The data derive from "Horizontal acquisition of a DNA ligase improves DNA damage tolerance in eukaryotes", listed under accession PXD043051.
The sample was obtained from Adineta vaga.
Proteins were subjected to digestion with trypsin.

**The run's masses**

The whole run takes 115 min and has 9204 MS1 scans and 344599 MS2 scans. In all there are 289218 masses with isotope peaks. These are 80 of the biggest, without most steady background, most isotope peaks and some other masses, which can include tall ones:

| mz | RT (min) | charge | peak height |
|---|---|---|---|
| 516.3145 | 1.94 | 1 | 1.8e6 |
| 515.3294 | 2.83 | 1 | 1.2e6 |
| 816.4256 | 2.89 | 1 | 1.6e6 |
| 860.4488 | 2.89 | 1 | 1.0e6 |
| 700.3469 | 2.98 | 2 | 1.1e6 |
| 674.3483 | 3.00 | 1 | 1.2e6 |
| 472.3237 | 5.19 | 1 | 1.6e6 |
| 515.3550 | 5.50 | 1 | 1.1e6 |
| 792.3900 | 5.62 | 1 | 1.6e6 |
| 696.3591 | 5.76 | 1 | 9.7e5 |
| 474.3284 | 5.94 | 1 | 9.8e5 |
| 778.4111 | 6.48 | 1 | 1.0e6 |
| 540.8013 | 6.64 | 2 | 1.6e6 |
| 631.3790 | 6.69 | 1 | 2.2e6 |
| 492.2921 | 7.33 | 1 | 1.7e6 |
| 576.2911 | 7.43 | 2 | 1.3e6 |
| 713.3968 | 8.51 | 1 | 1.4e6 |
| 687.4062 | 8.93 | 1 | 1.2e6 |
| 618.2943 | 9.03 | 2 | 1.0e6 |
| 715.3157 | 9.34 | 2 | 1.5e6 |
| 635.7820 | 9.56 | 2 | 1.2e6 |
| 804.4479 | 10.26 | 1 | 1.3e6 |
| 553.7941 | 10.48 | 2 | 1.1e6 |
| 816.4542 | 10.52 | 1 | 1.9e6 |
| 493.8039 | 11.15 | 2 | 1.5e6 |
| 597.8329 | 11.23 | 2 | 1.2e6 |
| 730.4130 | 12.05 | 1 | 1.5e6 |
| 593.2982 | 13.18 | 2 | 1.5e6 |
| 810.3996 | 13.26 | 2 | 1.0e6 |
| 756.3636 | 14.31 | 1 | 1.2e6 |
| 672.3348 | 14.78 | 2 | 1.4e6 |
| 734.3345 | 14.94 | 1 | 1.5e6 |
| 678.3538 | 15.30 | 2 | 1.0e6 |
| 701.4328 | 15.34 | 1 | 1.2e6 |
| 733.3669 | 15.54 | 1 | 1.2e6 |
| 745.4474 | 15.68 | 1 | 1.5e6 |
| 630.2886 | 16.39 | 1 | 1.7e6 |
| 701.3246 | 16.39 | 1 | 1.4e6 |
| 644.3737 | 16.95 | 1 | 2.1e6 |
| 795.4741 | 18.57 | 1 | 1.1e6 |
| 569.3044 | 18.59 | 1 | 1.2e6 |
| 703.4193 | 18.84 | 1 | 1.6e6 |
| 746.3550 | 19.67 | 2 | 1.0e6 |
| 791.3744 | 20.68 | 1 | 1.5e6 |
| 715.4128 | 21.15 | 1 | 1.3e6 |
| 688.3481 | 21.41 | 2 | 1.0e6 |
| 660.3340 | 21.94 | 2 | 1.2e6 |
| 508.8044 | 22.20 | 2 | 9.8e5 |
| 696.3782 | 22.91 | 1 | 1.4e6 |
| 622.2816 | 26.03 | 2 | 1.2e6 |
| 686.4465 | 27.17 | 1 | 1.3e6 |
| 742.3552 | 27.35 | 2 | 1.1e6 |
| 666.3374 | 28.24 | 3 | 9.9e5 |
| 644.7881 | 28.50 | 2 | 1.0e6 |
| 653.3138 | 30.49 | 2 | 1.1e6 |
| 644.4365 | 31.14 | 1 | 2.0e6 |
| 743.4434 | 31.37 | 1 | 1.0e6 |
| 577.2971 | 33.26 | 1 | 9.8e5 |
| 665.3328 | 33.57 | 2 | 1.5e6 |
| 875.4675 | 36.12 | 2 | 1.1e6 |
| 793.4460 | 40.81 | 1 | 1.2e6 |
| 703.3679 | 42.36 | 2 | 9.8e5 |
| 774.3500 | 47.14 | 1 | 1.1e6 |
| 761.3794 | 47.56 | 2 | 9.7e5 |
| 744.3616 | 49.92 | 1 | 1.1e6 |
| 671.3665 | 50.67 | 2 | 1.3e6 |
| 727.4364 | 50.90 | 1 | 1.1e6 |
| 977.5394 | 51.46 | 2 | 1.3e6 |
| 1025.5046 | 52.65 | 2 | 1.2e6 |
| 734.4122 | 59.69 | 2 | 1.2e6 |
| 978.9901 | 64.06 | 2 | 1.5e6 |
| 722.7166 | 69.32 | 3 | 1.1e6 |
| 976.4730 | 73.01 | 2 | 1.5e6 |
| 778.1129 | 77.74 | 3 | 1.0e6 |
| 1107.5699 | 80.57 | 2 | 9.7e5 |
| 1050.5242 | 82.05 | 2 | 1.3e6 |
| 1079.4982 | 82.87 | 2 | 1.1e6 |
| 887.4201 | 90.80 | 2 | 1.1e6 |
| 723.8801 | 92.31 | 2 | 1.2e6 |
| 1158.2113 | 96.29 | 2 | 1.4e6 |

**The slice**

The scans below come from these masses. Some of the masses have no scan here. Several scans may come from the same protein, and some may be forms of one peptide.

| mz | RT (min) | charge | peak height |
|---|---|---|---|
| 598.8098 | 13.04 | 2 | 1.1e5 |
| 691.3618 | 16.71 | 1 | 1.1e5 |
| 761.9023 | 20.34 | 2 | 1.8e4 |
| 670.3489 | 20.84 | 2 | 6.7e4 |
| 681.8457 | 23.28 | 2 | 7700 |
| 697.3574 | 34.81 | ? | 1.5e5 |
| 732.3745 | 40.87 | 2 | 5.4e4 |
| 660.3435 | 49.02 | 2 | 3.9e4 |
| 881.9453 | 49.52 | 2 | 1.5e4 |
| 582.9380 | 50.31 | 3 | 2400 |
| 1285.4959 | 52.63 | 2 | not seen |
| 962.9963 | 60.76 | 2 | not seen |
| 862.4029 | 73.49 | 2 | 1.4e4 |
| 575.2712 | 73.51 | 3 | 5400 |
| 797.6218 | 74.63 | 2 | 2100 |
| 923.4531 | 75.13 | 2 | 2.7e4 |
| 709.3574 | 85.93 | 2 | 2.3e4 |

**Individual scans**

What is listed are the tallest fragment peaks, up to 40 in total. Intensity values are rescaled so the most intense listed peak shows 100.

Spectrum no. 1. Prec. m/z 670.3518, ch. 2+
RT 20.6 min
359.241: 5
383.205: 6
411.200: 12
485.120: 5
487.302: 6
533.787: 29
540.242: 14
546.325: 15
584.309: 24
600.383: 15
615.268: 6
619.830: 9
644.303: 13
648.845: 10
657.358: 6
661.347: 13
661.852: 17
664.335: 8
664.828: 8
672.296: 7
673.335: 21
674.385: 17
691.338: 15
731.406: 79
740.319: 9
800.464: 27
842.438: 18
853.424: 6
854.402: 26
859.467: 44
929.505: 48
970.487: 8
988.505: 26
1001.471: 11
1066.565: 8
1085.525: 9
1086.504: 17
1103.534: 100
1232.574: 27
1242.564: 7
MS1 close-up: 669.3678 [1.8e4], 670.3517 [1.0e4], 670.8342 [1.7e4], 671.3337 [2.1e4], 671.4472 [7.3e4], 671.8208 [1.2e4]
Labelled peaks: y8 at 929.51, y9++ at 533.79, y7 at 800.46, y10++ at 584.31, precursor-H2O++ 13C at 661.85, y5 at 600.38, b5 at 540.24, precursor-H2O++ at 661.35, b4 at 411.20, y11++ at 619.83, b7 at 740.32, y9 at 1066.57, y4 at 487.30, a4 at 383.21, y3 at 359.24
Plausible peptides:
1. TATHEEAIQALR: firm

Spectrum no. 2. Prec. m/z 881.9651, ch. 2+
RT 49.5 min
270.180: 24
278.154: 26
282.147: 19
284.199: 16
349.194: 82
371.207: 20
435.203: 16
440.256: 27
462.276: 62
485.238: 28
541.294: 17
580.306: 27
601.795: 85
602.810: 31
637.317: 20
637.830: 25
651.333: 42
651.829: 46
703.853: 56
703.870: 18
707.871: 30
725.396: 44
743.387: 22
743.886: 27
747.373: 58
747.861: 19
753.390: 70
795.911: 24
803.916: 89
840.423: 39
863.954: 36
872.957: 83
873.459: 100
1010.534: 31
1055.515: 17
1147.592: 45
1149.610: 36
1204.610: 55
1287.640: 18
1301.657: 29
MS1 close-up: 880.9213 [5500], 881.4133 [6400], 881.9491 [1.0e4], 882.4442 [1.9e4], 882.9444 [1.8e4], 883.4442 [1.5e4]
Labelled peaks: precursor-NH3++ at 873.46, y15++ at 803.92, b12++ at 601.80, precursor-H2O++ at 872.96, y3 at 349.19, b8 at 753.39, y4 at 462.28, y14++ at 747.37, y13++ at 703.85, y11 at 1204.61, b13++ 13C at 651.83, y10 at 1147.59, a8 at 725.40, b13++ at 651.33, b9 at 840.42, y11++ at 602.81, y9 at 1010.53, b14++ at 707.87, b13 at 1301.66, b5-H2O at 440.26, b15++ 13C at 743.89, y2 at 278.15, b3 at 270.18, b15++ at 743.39, y12-H2O at 1287.64, b6-H2O at 541.29, b11 at 1055.52, int(VIA) at 284.20
Plausible peptides:
1. GVLSTTGHSTNFVIAMK: firm

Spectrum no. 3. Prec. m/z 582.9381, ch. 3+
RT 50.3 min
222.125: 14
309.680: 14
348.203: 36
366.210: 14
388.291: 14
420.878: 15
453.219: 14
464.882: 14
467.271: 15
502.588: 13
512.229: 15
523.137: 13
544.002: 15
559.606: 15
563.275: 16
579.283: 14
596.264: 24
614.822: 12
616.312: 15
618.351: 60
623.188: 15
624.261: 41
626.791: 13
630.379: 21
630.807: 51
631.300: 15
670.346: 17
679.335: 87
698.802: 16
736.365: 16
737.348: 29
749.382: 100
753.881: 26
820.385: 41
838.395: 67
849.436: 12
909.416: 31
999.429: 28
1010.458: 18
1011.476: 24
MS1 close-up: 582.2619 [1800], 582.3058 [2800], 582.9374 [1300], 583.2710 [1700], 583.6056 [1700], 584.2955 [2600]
Labelled peaks: y6 at 749.38, y11++ at 679.34, b7 at 838.40, y5 at 618.35, y10++ at 630.81, b7-H2O at 820.39, b5 at 624.26, int(PHL) at 348.20, y7 at 909.42, b6 at 737.35, a5 at 596.26, y8 at 1010.46, int(HLTC[Carbamidomethyl]) at 512.23, y5++ at 309.68, y3 at 388.29
Plausible peptides:
1. [Glu->pyro-Glu]-EMFPHLTC[Carbamidomethyl]MDDLKK: fair

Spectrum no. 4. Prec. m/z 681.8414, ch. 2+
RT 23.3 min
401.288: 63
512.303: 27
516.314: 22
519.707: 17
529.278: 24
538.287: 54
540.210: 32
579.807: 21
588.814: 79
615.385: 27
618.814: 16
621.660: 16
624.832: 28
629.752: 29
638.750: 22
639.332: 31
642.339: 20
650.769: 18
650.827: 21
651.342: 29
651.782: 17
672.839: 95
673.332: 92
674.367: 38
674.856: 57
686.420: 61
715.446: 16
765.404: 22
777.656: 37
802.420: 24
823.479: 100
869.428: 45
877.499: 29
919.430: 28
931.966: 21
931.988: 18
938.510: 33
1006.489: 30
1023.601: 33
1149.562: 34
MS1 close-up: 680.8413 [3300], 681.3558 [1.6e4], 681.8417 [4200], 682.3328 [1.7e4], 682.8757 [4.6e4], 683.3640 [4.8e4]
Labelled peaks: y7 at 823.48, precursor-H2O++ at 672.84, precursor-NH3++ at 673.33, y10++ at 588.81, y3 at 401.29, y6 at 686.42, y9++ at 538.29, y8 at 938.51, b5 at 540.21, y5 at 615.39, y9-H2O++ at 529.28, y4 at 516.31, y10-H2O++ at 579.81
Plausible peptides:
1. DATHDHAVDIIR: firm

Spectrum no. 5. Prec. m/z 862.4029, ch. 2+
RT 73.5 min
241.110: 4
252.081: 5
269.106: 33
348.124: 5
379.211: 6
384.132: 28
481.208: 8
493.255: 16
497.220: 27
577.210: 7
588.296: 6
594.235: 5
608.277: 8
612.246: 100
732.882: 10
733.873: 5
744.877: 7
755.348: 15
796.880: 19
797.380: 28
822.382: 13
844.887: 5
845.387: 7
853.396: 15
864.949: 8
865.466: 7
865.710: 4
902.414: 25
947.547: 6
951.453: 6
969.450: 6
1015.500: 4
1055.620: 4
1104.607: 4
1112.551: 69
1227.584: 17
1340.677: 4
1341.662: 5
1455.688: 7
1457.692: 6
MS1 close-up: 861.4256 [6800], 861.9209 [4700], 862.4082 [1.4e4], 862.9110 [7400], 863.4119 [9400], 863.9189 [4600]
Labelled peaks: b5 at 612.25, y9 at 1112.55, b2 at 269.11, y13++ 13C at 797.38, b3 at 384.13, b4 at 497.22, y7 at 902.41, y13++ at 796.88, y10 at 1227.58, y4 at 493.26, y6 at 755.35, precursor-H2O++ at 853.40, b7 at 822.38, int(HDLD) at 481.21, y5 at 608.28, y12 at 1455.69, y3 at 379.21, b8 at 969.45, b8-H2O at 951.45, b5-H2O at 594.24, y8 at 1015.50, a2 at 241.11, y11 at 1340.68
Plausible peptides:
1. MHDLDPIFFDNGFR: firm

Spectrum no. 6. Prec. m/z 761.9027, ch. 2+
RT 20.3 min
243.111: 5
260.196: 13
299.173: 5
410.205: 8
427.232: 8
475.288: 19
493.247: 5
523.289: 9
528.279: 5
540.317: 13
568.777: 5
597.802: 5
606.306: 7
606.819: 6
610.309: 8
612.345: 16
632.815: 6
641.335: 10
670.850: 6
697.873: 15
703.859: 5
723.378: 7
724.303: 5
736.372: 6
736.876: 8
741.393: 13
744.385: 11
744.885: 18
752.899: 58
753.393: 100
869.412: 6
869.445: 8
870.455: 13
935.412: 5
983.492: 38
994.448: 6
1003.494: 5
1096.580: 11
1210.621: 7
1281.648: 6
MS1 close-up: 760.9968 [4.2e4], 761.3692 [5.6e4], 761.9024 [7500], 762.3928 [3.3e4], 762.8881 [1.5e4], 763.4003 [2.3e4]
Labelled peaks: precursor-NH3++ at 753.39, precursor-H2O++ at 752.90, y8 at 983.49, b5 at 540.32, y6 at 741.39, b5-NH3 at 523.29, b8 at 869.45, y6-H2O at 723.38, y10++ at 597.80, int(NQ) at 243.11
Plausible peptides:
1. SKIPNNQSRSYTK: speculative

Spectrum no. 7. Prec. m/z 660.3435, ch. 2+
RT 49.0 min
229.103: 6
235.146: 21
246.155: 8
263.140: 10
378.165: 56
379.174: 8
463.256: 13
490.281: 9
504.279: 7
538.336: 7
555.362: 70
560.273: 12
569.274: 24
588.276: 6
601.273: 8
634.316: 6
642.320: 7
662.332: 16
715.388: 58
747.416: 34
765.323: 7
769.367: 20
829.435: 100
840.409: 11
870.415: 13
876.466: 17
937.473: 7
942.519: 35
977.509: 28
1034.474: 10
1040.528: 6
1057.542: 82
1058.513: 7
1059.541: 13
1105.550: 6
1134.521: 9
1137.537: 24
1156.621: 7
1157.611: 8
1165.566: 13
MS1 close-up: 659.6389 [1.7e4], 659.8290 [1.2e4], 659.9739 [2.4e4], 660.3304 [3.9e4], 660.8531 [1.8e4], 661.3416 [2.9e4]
Labelled peaks: y7 at 829.44, y9 at 1057.54, y5 at 555.36, y6 at 715.39, b3 at 378.17, y8 at 942.52, a2 at 235.15, y8-NH3++ at 463.26, b2 at 263.14, y2 at 246.16, y5-NH3 at 538.34, b6 at 765.32, y10 at 1156.62, b5-NH3 at 588.28, y9-NH3 at 1040.53
Plausible peptides:
1. YVDINC[Carbamidomethyl]PLVAR: firm

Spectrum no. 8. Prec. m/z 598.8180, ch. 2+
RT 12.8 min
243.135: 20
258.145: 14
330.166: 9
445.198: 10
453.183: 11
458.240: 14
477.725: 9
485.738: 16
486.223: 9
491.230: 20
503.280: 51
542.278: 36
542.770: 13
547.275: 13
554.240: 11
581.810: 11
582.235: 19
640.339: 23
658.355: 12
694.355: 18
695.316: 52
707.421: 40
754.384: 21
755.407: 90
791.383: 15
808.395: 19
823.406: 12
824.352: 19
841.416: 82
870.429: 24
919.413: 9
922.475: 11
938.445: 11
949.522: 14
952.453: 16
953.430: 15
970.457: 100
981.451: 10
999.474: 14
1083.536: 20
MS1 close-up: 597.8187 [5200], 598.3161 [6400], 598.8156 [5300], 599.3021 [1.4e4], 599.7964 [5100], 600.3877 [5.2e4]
Labelled peaks: y8 at 970.46, y7 at 841.42, y4 at 503.28, y9++ at 542.28, y5 at 640.34, y6 at 754.38, int(LE) at 243.14, y9 at 1083.54, b7 at 808.40, b6 at 694.36, y8++ at 485.74, y8-H2O at 952.45, b7-NH3 at 791.38, y8-NH3 at 953.43, y2-H2O at 258.15, y7-H2O at 823.41, int(SNHN) at 453.18, int(LES) at 330.17
Plausible peptides:
1. LLESNHNLEK: firm

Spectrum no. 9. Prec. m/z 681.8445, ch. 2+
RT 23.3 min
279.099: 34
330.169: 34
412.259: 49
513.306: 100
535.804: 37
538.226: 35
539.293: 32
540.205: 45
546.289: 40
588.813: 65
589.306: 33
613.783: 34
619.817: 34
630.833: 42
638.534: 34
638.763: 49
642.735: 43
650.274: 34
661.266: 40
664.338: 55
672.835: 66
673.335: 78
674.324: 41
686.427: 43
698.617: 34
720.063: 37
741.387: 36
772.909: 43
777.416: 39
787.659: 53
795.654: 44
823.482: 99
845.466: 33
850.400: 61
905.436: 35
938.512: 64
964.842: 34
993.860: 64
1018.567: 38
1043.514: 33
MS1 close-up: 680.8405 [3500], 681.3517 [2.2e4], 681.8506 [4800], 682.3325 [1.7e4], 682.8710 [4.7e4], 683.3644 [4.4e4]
The same precursor as scan 4 and at about the same time. The peaks in common include that scan's b5, y6, y7, y8 and y10++.
Labelled peaks: y7 at 823.48, precursor-NH3++ at 673.34, precursor-H2O++ at 672.84, y10++ at 588.81, y8 at 938.51, b5 at 540.21, y6 at 686.43
Plausible peptides:
1. DATHDHAVDIIR: good

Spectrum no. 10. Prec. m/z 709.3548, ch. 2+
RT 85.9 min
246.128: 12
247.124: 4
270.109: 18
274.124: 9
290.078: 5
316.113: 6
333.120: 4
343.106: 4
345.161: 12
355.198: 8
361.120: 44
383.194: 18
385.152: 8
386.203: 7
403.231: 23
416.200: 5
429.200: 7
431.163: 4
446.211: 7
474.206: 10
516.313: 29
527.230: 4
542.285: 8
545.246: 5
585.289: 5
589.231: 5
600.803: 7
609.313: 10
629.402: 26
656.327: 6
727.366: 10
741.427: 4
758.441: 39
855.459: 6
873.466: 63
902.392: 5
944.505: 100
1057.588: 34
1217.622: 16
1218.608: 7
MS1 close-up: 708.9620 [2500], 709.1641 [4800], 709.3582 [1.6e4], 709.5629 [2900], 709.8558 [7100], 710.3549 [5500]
Labelled peaks: y8 at 944.51, y6 at 758.44, y4 at 516.31, y5 at 629.40, y3 at 403.23, b5 at 474.21, int(DAEI) at 429.20, y3-NH3 at 386.20, a5 at 446.21, int(DAE) at 316.11, b6 at 589.23, b9 at 902.39
Plausible peptides:
1. SMAPSDAEIIDIR: firm

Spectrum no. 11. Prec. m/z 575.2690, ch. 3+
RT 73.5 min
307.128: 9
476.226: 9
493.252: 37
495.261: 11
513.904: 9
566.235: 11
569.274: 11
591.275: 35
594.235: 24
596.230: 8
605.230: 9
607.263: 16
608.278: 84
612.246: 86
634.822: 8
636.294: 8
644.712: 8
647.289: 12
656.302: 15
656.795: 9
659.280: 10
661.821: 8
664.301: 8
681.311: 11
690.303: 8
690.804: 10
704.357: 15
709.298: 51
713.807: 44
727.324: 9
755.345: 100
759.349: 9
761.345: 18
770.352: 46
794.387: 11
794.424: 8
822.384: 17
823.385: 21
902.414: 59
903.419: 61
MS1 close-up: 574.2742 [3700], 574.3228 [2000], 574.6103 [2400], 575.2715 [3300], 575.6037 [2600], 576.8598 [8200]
The same neutral mass as scan 5, in a different charge state and at about the same time. Shared peaks include scan 5's b5, b7, y4, y5, y6 and y7.
Labelled peaks: y6 at 755.35, b5 at 612.25, y5 at 608.28, y7 13C at 903.42, y7 at 902.41, b6 at 709.30, y4 at 493.25, b5-H2O at 594.24, b7 at 822.38, b10-H2O++ at 607.26, a7 at 794.39, y4-NH3 at 476.23
Plausible peptides:
1. MHDLDPIFFDNGFR: good

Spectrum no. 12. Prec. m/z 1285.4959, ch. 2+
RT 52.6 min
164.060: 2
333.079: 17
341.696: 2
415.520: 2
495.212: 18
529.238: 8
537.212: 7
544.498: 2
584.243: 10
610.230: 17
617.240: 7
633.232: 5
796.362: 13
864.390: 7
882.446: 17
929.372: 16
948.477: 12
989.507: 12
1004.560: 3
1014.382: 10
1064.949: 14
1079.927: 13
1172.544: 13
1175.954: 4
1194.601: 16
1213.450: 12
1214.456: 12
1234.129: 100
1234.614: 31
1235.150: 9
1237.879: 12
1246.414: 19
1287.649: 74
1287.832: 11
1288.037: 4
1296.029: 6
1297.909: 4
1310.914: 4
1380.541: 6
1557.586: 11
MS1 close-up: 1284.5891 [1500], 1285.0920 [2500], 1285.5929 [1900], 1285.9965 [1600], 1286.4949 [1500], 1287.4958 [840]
Labelled peaks: none made
Plausible peptides: no peptide assigned

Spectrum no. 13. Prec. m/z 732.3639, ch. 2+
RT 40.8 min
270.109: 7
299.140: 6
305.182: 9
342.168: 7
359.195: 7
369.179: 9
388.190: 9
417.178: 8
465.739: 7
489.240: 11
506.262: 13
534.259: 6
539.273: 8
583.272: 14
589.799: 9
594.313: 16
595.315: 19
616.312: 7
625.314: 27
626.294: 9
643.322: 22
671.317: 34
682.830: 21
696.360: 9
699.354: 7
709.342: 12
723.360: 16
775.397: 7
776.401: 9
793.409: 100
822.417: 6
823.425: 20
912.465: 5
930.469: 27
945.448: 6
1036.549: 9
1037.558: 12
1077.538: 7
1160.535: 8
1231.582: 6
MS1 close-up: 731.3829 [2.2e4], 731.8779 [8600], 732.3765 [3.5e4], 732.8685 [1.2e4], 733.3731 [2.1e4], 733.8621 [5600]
Labelled peaks: y7 at 793.41, b6 at 671.32, y11++ at 625.31, y8 at 930.47, a6 at 643.32, y12++ at 682.83, precursor-H2O++ at 723.36, y5 at 583.27, a5 at 506.26, y6 at 696.36, y10++ at 589.80, y3 at 305.18, b4-H2O at 369.18, y9++ at 539.27, y8++ at 465.74, y11-H2O++ at 616.31, y9 at 1077.54, y7-H2O at 775.40, b5 at 534.26, y8-H2O at 912.47
Plausible peptides:
1. VDATFHPLYDASK: firm

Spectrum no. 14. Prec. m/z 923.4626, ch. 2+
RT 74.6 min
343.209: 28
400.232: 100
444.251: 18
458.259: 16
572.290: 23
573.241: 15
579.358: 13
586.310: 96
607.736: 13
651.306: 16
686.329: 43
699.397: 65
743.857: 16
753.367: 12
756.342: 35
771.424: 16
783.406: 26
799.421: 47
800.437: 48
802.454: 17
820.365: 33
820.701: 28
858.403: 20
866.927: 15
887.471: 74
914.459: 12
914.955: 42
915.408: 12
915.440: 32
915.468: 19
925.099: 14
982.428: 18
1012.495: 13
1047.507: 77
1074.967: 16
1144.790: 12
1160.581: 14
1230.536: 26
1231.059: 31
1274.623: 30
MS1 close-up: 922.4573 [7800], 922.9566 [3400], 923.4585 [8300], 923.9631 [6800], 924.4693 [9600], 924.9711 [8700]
Labelled peaks: y4 at 400.23, y5 at 586.31, y9 at 1047.51, y8 at 887.47, y6 at 699.40, y7 at 800.44, b7 at 799.42, b6 at 686.33, precursor-NH3++ at 914.96, y11 at 1274.62, y3 at 343.21, y7-NH3 at 783.41, b5 at 572.29, y15-NH3++ at 858.40, a7 at 771.42, y13-H2O++ at 743.86, y15++ at 866.93, y10 at 1160.58, precursor-H2O++ at 914.46
Plausible peptides:
1. ILDTENLC[Carbamidomethyl]STLWGPAR: firm

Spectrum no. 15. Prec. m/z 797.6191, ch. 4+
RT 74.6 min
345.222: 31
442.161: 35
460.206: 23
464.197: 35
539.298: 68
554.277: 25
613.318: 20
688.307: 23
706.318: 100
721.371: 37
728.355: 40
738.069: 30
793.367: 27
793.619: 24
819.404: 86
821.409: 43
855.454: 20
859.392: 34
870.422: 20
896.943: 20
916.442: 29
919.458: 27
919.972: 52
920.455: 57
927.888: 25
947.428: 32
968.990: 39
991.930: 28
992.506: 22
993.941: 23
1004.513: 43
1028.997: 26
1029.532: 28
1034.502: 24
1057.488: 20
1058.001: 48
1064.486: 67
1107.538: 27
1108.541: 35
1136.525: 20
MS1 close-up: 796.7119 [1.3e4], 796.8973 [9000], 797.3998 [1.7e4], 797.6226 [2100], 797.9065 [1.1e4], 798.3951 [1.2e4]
Labelled peaks: none made
Plausible peptides: not identified

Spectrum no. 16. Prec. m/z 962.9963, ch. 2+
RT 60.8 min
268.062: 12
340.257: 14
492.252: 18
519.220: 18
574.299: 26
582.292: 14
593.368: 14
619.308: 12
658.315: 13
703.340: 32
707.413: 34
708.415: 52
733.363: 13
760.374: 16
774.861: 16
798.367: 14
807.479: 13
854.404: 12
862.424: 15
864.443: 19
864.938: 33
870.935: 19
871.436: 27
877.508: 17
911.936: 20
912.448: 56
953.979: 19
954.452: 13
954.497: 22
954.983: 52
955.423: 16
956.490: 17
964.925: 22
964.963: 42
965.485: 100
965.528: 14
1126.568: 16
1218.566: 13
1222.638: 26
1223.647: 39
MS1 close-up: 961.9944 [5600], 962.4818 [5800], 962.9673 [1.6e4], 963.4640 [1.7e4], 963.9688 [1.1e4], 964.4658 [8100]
Labelled peaks: none made
Plausible peptides: none found

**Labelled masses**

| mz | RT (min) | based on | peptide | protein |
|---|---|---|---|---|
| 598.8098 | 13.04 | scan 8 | LLESNHNLEK | PDZ domain-containing protein (A0A815L1T7) |
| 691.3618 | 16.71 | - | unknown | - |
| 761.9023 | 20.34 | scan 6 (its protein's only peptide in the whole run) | SKIPNNQSRSYTK (only a guess) | G-protein coupled receptors family 1 profile domain-containing protein (A0A818TTJ0), if the peptide is right (rests on one peptide) |
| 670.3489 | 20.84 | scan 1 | TATHEEAIQALR | a variant or close relative of PDZ domain-containing protein (A0A815L1T7) |
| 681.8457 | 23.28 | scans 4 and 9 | DATHDHAVDIIR | PDZ domain-containing protein (A0A815L1T7) |
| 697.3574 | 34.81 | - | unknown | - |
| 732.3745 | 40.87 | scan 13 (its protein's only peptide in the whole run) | VDATFHPLYDASK | Uncharacterized protein (A0A815WMD1) (rests on one peptide) |
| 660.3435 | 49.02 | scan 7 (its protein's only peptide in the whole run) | YVDINC[Carbamidomethyl]PLVAR | Uncharacterized protein (A0A814TTG7) (rests on one peptide) |
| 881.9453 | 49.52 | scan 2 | GVLSTTGHSTNFVIAMK | Dynein axonemal heavy chain 7 (A0A818I039) |
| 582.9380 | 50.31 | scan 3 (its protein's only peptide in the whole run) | [Glu->pyro-Glu]-EMFPHLTC[Carbamidomethyl]MDDLKK (uncertain) | RNA helicase (A0A815BLD6), if the peptide is right (rests on one peptide) |
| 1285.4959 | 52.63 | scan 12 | unknown | - |
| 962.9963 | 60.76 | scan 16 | unknown | - |
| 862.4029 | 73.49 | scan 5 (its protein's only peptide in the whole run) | MHDLDPIFFDNGFR | DUF5077 domain-containing protein (A0A814A8L3) (rests on one peptide) |
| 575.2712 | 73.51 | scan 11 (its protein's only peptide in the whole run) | MHDLDPIFFDNGFR | DUF5077 domain-containing protein (A0A814A8L3) (rests on one peptide) |
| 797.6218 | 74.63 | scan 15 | unknown | - |
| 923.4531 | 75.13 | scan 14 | ILDTENLC[Carbamidomethyl]STLWGPAR | PDZ domain-containing protein (A0A815L1T7) |
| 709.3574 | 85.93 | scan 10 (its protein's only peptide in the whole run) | SMAPSDAEIIDIR | Protein ABHD13 (A0A813WDV4) (rests on one peptide) |

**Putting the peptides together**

- Scans 1, 4, 8, 9 and 14: 4 peptides of PDZ domain-containing protein (EDS130_LOCUS36210, A0A815L1T7, Adineta ricciae) or of its close relatives.